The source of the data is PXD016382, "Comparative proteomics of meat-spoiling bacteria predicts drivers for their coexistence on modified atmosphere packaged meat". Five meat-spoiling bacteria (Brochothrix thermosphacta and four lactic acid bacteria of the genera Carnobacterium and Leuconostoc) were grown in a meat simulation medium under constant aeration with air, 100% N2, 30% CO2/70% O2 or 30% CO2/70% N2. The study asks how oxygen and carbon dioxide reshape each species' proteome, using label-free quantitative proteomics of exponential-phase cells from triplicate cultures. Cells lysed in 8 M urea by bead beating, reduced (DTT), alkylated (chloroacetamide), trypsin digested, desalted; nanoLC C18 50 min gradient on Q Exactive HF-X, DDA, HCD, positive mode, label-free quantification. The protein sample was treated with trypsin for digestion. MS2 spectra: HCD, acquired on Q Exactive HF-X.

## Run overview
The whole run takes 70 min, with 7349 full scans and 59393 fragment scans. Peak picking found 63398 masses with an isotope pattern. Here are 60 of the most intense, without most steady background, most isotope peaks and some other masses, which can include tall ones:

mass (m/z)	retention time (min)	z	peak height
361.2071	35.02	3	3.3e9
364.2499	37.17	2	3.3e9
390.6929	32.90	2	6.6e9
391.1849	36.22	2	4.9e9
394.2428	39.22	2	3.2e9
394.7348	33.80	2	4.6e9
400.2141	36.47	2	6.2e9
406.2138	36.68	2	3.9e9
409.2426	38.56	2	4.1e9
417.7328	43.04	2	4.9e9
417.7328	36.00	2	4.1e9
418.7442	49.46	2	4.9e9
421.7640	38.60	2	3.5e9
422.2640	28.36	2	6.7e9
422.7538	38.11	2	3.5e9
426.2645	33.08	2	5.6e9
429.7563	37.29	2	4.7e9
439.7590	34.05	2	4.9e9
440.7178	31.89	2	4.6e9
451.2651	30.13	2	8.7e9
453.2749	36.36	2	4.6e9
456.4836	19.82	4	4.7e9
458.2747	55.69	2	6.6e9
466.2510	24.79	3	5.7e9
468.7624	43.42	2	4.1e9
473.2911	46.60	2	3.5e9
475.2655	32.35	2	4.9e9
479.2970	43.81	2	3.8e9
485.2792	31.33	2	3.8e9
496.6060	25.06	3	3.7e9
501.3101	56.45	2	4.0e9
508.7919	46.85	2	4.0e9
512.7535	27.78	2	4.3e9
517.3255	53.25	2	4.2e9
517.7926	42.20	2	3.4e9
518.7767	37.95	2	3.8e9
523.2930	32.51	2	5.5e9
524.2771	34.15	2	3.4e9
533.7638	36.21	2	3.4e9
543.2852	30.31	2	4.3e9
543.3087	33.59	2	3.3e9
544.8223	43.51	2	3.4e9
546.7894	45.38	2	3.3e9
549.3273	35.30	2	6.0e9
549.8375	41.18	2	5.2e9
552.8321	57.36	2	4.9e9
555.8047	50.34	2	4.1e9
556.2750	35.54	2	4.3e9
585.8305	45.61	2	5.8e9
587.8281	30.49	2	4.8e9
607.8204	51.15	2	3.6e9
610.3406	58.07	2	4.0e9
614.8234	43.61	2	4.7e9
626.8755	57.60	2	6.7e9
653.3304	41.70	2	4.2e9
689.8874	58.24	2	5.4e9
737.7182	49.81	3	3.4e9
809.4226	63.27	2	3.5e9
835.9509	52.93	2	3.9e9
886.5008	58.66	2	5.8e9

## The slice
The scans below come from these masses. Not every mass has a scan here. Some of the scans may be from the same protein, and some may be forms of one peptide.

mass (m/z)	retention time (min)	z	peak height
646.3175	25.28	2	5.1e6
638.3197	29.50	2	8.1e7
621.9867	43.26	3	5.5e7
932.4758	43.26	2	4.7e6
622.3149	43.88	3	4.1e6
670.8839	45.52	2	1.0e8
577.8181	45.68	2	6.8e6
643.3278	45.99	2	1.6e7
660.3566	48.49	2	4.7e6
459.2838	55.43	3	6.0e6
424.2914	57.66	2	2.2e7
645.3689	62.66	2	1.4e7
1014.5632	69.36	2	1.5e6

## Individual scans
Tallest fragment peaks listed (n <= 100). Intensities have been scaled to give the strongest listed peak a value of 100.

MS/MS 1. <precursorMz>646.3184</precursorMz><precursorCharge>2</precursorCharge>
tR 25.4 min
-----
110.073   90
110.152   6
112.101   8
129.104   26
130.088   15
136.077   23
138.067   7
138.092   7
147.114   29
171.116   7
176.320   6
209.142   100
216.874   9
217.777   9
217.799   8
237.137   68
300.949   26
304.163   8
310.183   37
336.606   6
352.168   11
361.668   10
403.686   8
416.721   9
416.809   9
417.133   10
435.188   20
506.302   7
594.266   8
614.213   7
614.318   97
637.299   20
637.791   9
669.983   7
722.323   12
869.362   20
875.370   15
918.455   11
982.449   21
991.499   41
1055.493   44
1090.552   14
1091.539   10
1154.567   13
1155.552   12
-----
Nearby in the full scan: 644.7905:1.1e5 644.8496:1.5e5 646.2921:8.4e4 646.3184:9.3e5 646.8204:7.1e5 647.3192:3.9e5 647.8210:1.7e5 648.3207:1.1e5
Ions assigned: y1 +K at 147.114, y2 +Y at 310.183, y8 at 1055.493, y9 +V at 1154.567, b2 +HV at 237.137, b3 +D at 352.168, b5 +NQ at 594.266, b6 +Q at 722.323, b6^2 at 361.668, b7 +M(+15.99) at 869.362, b7^2 at 435.188, b8 +I at 982.449, y1-18 at 129.104, y1-17 at 130.088, y4-64 at 506.302, y8-64 at 991.499, b8-64 at 918.455, a2 at 209.142, p-64^2 at 614.318, p-18^2 at 637.299, p-17^2 at 637.791, H immonium at 110.073, Y immonium at 136.077
Best candidate: HVDNQQM(+15.99)IYK
ID confidence: secure
Also possible: none in contention

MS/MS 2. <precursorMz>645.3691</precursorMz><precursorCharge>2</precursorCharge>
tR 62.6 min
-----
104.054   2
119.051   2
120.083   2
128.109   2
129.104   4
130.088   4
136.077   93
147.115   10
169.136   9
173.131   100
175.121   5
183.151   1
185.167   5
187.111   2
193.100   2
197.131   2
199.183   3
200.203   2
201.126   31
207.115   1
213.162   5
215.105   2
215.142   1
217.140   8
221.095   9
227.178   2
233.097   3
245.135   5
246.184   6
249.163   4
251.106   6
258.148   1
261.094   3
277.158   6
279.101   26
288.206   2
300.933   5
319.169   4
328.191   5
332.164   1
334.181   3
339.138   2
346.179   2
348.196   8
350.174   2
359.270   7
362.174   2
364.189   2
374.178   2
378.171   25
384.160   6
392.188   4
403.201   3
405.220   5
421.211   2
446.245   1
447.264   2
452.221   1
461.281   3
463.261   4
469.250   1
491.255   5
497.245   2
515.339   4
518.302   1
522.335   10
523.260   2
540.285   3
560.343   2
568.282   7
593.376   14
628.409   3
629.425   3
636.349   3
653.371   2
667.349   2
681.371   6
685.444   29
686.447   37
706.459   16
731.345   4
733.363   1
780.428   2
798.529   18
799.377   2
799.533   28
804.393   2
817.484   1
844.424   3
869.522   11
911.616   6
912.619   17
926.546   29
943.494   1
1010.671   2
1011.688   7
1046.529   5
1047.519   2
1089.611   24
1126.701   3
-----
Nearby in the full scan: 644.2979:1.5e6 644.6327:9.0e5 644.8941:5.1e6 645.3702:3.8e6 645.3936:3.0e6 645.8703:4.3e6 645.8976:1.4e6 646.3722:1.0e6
Ions assigned: y1 +K at 147.115, y2 +V at 246.184, y3 +L at 359.270, y4 +Y at 522.335, y5 +A at 593.376, y6 +L at 706.459, y7 +Y at 869.522, y8 +G at 926.546, y9 +Y at 1089.611, b2 +SL at 201.126, b3 +Y at 364.189, b4 +G at 421.211, y1-18 at 129.104, y1-17 at 130.088, b3-18 at 346.179, b4-18 at 403.201, a2 at 173.131, internal LV-28 at 185.167, internal YG-28 at 193.100, internal LV at 213.162, internal YG at 221.095, internal LY-28 at 249.163, internal LY at 277.158, internal LYG at 334.181, internal YLA at 348.196, internal YGY at 384.160, internal GYLA at 405.220, internal AYLV at 447.264, internal LAYL at 461.281, internal LYGY at 497.245, Y immonium at 136.077
Best candidate: SLYGYLAYLVK
ID confidence: secure
Also possible: none in contention
Apparently also in the isolation window: YDVLIGINLLR, 2+, precursor 644.89. Ions: y1 at 175.121, b2 at 279.101, y2 at 288.206, b3 at 378.171, b4 at 491.255, y4 at 515.339, y6 at 685.444, y7 at 798.529, y8 at 911.616

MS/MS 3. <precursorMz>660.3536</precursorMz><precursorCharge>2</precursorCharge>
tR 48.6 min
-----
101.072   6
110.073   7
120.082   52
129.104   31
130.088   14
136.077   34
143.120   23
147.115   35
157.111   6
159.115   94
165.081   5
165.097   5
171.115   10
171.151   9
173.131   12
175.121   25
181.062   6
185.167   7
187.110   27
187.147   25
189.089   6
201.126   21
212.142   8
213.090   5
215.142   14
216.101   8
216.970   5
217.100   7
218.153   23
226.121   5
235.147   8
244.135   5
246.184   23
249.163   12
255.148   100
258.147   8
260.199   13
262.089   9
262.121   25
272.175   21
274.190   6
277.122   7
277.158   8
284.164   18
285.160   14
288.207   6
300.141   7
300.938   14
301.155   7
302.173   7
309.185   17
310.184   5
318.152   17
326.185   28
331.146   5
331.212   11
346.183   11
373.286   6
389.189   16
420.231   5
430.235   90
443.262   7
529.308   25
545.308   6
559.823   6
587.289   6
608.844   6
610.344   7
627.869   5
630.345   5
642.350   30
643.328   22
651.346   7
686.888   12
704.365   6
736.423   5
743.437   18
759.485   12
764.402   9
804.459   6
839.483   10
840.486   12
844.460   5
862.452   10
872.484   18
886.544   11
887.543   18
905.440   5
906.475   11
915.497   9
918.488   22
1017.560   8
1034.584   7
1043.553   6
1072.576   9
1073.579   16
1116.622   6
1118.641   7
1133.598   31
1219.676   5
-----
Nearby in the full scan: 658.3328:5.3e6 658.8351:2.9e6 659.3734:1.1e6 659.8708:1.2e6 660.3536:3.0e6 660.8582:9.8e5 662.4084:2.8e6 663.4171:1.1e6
Ions assigned: y1 +K at 147.115, y2 +A at 218.153, y4 +PD at 430.235, y5 +V at 529.308, y7 +TI at 743.437, y8 +E at 872.484, y11 +GGF at 1133.598, b2 +SV at 187.110, b3 +G at 244.135, b4 +G at 301.155, y1-18 at 129.104, y1-17 at 130.088, y2-17 at 201.126, b3-18 at 226.121, a2 at 159.115, p-18^2 at 651.346, internal GGF at 262.121, F immonium at 120.082
Best candidate: SVGGFETIVPDAK
ID confidence: secure
Also possible: none in contention

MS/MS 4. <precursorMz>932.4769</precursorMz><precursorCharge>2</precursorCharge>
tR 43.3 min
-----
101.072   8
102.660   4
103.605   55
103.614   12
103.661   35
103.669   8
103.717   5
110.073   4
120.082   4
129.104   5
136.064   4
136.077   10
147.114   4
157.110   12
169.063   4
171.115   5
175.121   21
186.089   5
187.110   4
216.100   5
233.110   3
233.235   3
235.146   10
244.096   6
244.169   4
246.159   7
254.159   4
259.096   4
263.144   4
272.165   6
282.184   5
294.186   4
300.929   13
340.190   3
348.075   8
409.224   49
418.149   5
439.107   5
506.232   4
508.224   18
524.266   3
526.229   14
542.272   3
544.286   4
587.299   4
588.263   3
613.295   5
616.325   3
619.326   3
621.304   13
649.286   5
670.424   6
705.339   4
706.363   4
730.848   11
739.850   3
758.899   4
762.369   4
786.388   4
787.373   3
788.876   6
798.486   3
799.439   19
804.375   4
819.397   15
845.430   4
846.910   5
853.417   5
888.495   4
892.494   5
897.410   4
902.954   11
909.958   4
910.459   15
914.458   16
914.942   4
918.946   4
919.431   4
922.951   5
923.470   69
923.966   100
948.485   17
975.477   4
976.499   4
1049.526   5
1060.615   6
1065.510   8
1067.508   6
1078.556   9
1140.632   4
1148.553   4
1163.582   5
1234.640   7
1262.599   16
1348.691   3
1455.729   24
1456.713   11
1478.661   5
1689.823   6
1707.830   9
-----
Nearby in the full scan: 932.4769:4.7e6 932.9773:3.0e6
Ions assigned: y1 +R at 175.121, y2 +A at 246.159, y3 +Y at 409.224, y8 at 897.410, y10 +PA at 1065.510, y13 +AVI at 1348.691, y16 +PMM at 1707.830, b2 +RP at 254.159, b7 at 799.439, b14 at 1455.729, b16 +YA at 1689.823, b16^2 at 845.430, y1-18 at 157.110, y4-18 at 506.232, p-18^2 at 923.470, p-17^2 at 923.966, internal IPA at 282.184, Y immonium at 136.077
Best candidate: RPMMAVIPAGTTNDYAR
ID confidence: secure
Also possible: none in contention

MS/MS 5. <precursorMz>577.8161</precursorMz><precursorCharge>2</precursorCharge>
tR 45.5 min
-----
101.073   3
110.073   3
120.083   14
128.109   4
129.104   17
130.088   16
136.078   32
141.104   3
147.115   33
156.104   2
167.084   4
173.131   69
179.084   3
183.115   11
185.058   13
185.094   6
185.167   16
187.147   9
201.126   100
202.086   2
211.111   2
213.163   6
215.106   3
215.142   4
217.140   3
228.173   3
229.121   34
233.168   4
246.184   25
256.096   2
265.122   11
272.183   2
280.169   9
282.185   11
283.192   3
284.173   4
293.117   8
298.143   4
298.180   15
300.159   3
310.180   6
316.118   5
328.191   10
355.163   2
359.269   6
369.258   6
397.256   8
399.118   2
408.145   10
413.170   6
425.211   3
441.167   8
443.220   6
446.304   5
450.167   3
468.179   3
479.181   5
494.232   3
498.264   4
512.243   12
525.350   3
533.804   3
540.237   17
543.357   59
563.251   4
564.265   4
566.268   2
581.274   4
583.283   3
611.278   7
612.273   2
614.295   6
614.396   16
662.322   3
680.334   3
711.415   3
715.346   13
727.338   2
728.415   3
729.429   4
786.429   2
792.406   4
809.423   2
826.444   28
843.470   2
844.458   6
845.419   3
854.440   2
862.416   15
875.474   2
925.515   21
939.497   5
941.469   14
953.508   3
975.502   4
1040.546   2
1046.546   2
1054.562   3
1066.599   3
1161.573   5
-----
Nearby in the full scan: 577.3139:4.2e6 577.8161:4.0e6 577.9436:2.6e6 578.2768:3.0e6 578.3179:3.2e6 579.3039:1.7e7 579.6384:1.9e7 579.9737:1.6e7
Ions assigned: y1 +K at 147.115, y2 +H at 284.173, b2 +VL at 213.163, b3 +D at 328.191, b4 +D at 443.220, y1-18 at 129.104, y1-17 at 130.088, y7-18 at 809.423, b3-18 at 310.180, b4-18 at 425.211, b5-18 at 512.243, a2 at 185.167, H immonium at 110.073
Best candidate: VLDDSIDIHK
ID confidence: favoured
Also possible: none in contention

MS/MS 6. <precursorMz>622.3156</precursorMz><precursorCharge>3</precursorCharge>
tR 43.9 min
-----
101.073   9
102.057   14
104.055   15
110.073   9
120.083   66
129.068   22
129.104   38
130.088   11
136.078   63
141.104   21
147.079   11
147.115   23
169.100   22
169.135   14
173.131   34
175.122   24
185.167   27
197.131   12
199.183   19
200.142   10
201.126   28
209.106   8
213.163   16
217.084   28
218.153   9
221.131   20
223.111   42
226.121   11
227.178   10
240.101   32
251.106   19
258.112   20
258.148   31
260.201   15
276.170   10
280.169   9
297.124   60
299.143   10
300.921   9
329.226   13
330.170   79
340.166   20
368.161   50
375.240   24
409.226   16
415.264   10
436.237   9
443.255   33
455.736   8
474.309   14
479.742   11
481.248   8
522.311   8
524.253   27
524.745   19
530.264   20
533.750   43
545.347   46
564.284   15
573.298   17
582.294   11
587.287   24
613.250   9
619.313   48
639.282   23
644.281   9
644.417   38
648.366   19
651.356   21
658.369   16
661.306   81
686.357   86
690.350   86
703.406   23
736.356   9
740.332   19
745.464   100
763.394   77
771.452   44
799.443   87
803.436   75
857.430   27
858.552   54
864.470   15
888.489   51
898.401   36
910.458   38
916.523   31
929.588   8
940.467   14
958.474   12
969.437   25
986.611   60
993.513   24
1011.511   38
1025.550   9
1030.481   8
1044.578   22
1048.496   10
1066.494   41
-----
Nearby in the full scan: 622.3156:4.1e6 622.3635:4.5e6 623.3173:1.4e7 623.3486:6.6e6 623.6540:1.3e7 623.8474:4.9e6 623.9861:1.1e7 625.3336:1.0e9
Relative to scan 4, this peptide measures about 0.99 Da heavier. The peaks in common include that scan's b7, y1 and y3. Shifted by that mass: that scan's y8 to 898.401, y10 to 1066.494.
Ions assigned: y1 +R at 175.122, y3 +YA at 409.226, y4 +D at 524.253, y5 +N(+0.98) at 639.282, y6 +T at 740.332, y8 +GT at 898.401, y9 +A at 969.437, y10 +P at 1066.494, y10^2 at 533.750, b5 at 587.287, b6 +V at 686.357, b7 +I at 799.443, y10-18^2 at 524.745, a7 at 771.452, M immonium at 104.055, Y immonium at 136.078
Best candidate: RPMMAVIPAGTTN(+0.98)DYAR
ID confidence: secure
Also possible: none in contention

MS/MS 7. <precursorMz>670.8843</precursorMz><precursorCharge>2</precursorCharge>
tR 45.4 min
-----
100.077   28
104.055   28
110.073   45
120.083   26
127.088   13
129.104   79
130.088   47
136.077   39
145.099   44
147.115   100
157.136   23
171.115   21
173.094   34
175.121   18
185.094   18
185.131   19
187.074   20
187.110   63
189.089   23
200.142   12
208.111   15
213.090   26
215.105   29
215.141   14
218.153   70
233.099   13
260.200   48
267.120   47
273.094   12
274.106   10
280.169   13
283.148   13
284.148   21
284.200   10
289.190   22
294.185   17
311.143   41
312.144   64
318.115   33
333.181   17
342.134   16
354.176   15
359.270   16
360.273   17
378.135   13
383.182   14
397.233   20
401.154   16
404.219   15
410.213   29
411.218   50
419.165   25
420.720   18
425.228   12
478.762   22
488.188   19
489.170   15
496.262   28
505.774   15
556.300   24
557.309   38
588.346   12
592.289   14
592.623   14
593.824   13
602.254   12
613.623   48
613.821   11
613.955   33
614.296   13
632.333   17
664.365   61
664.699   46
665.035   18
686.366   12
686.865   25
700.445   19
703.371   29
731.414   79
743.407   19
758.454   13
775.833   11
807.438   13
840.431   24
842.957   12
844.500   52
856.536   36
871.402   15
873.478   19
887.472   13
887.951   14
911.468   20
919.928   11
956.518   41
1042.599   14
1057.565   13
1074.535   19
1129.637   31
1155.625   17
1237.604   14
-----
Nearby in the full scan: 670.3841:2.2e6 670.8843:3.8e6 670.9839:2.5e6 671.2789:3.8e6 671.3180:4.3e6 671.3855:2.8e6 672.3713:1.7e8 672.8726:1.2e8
Ions assigned: y1 +K at 147.115, y2 +L at 260.200, y8 at 956.518, y8^2 at 478.762, y9 +T at 1057.565, b2 +VA at 171.115, b3 +I at 284.200, y1-18 at 129.104, y1-17 at 130.088
Best candidate: VAITPLDQDQLK
ID confidence: probable
Also possible: none in contention
Apparently also in the isolation window: ATPDEM(+15.99)LYYAHALDDAAK, 3+, precursor 670.99. Ions: b2 at 173.094, y2 at 218.153, y3 at 289.190, y4 at 404.219, y6 at 632.333, y7 at 703.371, y8 at 840.431, y9 at 911.468, y10 at 1074.535, y11 at 1237.604

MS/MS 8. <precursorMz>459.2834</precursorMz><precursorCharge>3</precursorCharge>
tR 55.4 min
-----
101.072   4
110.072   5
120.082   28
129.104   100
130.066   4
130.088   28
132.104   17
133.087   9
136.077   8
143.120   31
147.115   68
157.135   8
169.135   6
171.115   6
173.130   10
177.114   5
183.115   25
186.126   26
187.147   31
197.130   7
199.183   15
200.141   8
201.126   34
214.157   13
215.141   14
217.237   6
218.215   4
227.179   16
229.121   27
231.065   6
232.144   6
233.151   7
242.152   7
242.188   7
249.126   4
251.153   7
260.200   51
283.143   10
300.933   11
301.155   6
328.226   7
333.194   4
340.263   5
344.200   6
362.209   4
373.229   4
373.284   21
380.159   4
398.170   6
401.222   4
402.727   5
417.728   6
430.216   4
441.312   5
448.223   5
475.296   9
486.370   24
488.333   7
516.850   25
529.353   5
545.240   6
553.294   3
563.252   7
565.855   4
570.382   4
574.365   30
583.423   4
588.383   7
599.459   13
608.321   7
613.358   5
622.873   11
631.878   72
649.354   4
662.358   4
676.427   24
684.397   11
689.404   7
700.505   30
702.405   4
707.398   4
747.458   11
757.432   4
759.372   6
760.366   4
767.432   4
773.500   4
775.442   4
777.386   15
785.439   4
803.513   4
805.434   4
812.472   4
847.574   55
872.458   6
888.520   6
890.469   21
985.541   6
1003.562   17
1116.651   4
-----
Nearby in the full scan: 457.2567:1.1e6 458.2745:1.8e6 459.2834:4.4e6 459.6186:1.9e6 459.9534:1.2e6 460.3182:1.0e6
Ions assigned: y1 +K at 147.115, y2 +I at 260.200, y3 +I at 373.284, y3^2 at 187.147, y4 +L at 486.370, y5 +L at 599.459, y6 +T at 700.505, y7 +F at 847.574, y9^2 +GK at 516.850, y10^2 +D at 574.365, y11^2 +D at 631.878, b2 +LD at 229.121, b7 at 777.386, b8 +L at 890.469, b9 +L at 1003.562, b10 +I at 1116.651, y1-18 at 129.104, y1-17 at 130.088, y2-18 at 242.188, y10-17^2 at 565.855, y11-18^2 at 622.873, b7-18 at 759.372, b7-17 at 760.366, b8-18 at 872.458, b9-18 at 985.541, a2 at 201.126, internal GK at 186.126, internal TL-18 at 197.130, internal LL-28 at 199.183, internal TL at 215.141, internal LL at 227.179, internal DD at 231.065, internal FT at 249.126, internal DGK at 301.155, internal TLL at 328.226, internal GKF at 333.194, internal LLI at 340.263, internal FTL-18 at 344.200, internal FTL at 362.209, internal TLLI at 441.312, internal DGKF at 448.223, internal FTLL at 475.296, F immonium at 120.082
Best candidate: LDDGKFTLLIIK
ID confidence: secure
Also possible: none in contention

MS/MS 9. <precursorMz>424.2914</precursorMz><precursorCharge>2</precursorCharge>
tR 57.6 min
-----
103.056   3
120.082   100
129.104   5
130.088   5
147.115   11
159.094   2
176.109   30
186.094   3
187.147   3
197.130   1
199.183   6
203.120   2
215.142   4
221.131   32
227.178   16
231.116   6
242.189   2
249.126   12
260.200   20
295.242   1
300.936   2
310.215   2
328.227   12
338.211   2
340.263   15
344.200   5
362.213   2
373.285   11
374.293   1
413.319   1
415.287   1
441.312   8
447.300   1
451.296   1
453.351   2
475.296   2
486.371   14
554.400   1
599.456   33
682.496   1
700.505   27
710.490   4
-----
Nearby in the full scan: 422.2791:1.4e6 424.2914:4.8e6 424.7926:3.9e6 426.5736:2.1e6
Compared with scan 8, the neutral mass is about 528.26 Da lighter. Shared peaks include scan 8's y1, y2, y3, y4, y5 and y6. Shifted by that mass: scan 8's b7 to 249.126 (b2 here), b8 to 362.213 (b3 here), b9 to 475.296 (b4 here).
Ions assigned: y1 +K at 147.115, y2 +I at 260.200, y3 +I at 373.285, y4 +L at 486.371, y5 +L at 599.456, y6 +T at 700.505, b2 +FT at 249.126, b3 +L at 362.213, b4 +L at 475.296, y1-18 at 129.104, y1-17 at 130.088, y2-18 at 242.189, y6-18 at 682.496, b2-18 at 231.116, b3-18 at 344.200, a2 at 221.131, a4 at 447.300, p-18^2 at 415.287, internal TL-28 at 187.147, internal TL-18 at 197.130, internal LL-28 at 199.183, internal TL at 215.142, internal LL at 227.178, internal TLL-18 at 310.215, internal TLL at 328.227, internal LLI at 340.263, internal TLLI at 441.312, internal LLII at 453.351, F immonium at 120.082
Best candidate: FTLLIIK
ID confidence: secure
Also possible: none in contention

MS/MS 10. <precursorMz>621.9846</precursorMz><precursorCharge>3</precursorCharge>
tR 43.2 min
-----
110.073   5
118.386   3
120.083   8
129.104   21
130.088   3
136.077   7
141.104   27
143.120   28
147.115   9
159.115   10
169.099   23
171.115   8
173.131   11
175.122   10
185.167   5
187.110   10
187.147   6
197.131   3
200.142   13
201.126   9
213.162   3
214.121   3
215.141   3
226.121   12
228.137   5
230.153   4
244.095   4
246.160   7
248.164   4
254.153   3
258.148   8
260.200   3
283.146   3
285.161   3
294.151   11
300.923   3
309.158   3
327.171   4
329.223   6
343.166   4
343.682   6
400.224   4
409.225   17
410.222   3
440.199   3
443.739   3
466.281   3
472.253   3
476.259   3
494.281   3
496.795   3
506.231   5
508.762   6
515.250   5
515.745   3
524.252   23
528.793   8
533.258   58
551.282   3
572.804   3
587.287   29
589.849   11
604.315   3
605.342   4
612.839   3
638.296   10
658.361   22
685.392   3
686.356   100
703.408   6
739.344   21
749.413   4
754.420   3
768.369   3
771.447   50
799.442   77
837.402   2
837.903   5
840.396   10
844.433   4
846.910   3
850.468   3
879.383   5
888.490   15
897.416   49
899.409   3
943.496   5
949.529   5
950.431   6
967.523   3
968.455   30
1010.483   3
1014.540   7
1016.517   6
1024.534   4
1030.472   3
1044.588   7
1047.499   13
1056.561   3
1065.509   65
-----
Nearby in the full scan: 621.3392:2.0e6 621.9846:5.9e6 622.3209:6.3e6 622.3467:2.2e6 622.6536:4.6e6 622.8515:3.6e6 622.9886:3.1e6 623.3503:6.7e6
The same neutral mass as scan 4, in a different charge state and at about the same time. Recurring here: that scan's b7, y1, y2, y3, y8 and y10.
Ions assigned: y1 +R at 175.122, y2 +A at 246.160, y3 +Y at 409.225, y4 +D at 524.252, y5 +N at 638.296, y6 +T at 739.344, y7 +T at 840.396, y8 +G at 897.416, y9 +A at 968.455, y10 +P at 1065.509, y10^2 at 533.258, b5 at 587.287, b5^2 at 294.151, b6 +V at 686.356, b6^2 at 343.682, b7 +I at 799.442, b7^2 at 400.224, y10-18 at 1047.499, b9-18 at 949.529, a6 at 658.361, a7 at 771.447, internal PA-28 at 141.104, internal AV-28 at 143.120, internal PA at 169.099, internal AV at 171.115, internal VI-28 at 185.167, internal VI at 213.162, internal PAG at 226.121, internal PAGT at 327.171, Y immonium at 136.077
Best candidate: RPMMAVIPAGTTNDYAR
ID confidence: secure
Also possible: none in contention
Apparently also in the isolation window: SVIGHGWLVM(+15.99)K, 2+, precursor 621.85. Ions: y1 at 147.115, b2 at 187.110, b5 at 494.281, y6 at 749.413, b8 at 850.468, y8 at 943.496

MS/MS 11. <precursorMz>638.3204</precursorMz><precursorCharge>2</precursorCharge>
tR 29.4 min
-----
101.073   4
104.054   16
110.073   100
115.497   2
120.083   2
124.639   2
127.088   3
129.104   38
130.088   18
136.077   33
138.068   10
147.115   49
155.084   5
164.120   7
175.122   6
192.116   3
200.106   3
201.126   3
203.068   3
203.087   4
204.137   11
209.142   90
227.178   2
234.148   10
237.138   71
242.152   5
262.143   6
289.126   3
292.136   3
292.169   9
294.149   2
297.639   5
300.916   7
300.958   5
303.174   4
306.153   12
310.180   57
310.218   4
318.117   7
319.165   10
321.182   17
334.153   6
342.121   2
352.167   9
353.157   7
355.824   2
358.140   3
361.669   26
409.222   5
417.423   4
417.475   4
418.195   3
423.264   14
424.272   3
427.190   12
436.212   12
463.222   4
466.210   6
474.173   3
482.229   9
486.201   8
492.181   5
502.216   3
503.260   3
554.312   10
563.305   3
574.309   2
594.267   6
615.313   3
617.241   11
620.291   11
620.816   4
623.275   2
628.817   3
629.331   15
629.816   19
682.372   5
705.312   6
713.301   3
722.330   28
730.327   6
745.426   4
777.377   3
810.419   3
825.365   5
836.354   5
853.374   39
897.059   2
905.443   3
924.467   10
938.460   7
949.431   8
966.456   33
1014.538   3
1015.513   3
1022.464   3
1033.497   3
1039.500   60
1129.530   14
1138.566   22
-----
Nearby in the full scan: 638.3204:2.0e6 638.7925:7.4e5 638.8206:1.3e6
Compared with scan 1, the neutral mass is about 16.00 Da lighter. The peaks in common include scan 1's b2, b3, b5, b6, b6^2, y1 and y2. Moved by the same mass, divided by the ion's charge: scan 1's b7 to 853.374, b7^2 to 427.190, b8 to 966.456, y8 to 1039.500, y9 to 1138.566.
Ions assigned: y1 +K at 147.115, y2 +Y at 310.180, y3 +I at 423.264, y4 +M at 554.312, y5 +Q at 682.372, y6 +Q at 810.419, y7 +N at 924.467, y8 +D at 1039.500, y9 +V at 1138.566, b2 +HV at 237.138, b3 +D at 352.167, b4 +N at 466.210, b5 +Q at 594.267, b5^2 at 297.639, b6 +Q at 722.330, b6^2 at 361.669, b7 +M at 853.374, b7^2 at 427.190, b8 +I at 966.456, b9 +Y at 1129.530, y1-18 at 129.104, y1-17 at 130.088, y2-18 at 292.169, y8-17 at 1022.464, b3-18 at 334.153, b5-17^2 at 289.126, b6-17 at 705.312, b6-17^2 at 353.157, b7-17 at 836.354, b8-17 at 949.431, a2 at 209.142, a8 at 938.460, internal DNQ at 358.140, internal DNQQ at 486.201, internal NQQM at 502.216, Q immonium at 101.073, M immonium at 104.054, H immonium at 110.073, Y immonium at 136.077
Best candidate: HVDNQQMIYK
ID confidence: secure
Also possible: none in contention

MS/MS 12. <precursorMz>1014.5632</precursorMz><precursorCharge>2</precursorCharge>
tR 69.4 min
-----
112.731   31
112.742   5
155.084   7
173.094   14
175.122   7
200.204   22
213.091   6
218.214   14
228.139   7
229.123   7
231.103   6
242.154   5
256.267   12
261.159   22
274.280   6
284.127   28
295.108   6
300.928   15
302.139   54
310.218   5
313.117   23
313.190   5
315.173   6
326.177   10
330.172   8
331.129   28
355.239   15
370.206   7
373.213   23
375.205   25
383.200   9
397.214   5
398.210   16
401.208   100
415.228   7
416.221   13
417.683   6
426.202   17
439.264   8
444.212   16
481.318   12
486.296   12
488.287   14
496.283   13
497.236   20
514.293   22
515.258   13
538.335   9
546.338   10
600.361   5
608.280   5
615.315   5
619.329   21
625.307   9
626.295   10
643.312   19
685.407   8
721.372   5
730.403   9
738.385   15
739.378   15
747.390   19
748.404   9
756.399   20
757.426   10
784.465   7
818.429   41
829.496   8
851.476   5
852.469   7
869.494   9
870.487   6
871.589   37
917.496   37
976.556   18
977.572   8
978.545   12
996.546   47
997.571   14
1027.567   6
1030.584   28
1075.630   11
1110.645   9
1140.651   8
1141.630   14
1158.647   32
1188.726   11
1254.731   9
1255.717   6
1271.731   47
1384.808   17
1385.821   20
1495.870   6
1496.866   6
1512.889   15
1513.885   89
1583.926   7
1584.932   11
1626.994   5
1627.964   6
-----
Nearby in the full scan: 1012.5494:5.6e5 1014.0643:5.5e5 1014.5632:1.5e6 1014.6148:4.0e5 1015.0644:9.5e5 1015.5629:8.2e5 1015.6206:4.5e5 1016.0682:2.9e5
Ions assigned: y3 +GGK at 261.159, y4 +N at 375.205, y5 +L at 488.287, y6 +M at 619.329, y7 +Q at 747.390, y8 +A at 818.429, y9 +V at 917.496, y10 +I at 1030.584, y11 +Q at 1158.647, y12 +L at 1271.731, y13 +I at 1384.808, y14 +Q at 1512.889, y15 +A at 1583.926, b3 +ESN at 331.129, b4 +L at 444.212, b5 +A at 515.258, b6 +Q at 643.312, b7 +I at 756.399, b3-18 at 313.117, b4-18 at 426.202, b5-18 at 497.236, b6-18 at 625.307, b7-18 at 738.385, b7-17 at 739.378, b8-18 at 851.476, a4 at 416.221, a6 at 615.315, internal LAQ at 313.190, internal SNL at 315.173, internal QIL at 355.239, y13 iso1 at 1385.821, y14 iso1 at 1513.885, y15 iso1 at 1584.932
Best candidate: ESNLAQILQIVAQMLNGGK at M+1
ID confidence: secure
Also possible: none in contention

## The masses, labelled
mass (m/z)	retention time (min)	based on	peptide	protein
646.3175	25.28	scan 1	HVDNQQM(+15.99)IYK	Diacylglycerol kinase family lipid kinase (A0A9Q3XTM0)
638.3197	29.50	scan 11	HVDNQQMIYK	Diacylglycerol kinase family lipid kinase (A0A9Q3XTM0)
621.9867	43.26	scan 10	RPMMAVIPAGTTNDYAR	Diacylglycerol kinase family lipid kinase (A0A9Q3XTM0)
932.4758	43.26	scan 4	RPMMAVIPAGTTNDYAR	Diacylglycerol kinase family lipid kinase (A0A9Q3XTM0)
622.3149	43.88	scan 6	RPMMAVIPAGTTN(+0.98)DYAR	Diacylglycerol kinase family lipid kinase (A0A9Q3XTM0)
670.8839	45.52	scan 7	VAITPLDQDQLK	Diacylglycerol kinase family lipid kinase (A0A9Q3XTM0)
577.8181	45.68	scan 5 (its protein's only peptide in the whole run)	VLDDSIDIHK (uncertain)	Phytoene/squalene synthase family protein (A0AAW8RBW2), if the peptide is right (rests on one peptide)
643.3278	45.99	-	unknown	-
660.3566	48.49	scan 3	SVGGFETIVPDAK	Diacylglycerol kinase family lipid kinase (A0A9Q3XTM0)
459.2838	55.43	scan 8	LDDGKFTLLIIK	Diacylglycerol kinase family lipid kinase (A0A9Q3XTM0)
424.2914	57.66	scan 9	FTLLIIK	Diacylglycerol kinase family lipid kinase (A0A9Q3XTM0)
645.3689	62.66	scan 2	SLYGYLAYLVK	Diacylglycerol kinase family lipid kinase (A0A9Q3XTM0)
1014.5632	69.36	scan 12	ESNLAQILQIVAQMLNGGK at M+1	Diacylglycerol kinase family lipid kinase (A0A9Q3XTM0)

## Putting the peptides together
- Scans 1, 2, 3, 4, 6, 7, 8, 9, 10, 11 and 12: 8 peptides of Diacylglycerol kinase family lipid kinase (C122C_1359, A0A9Q3XTM0). These scans cover residues 83-99, 159-169, 205-258 and 263-274 of its 329 residues.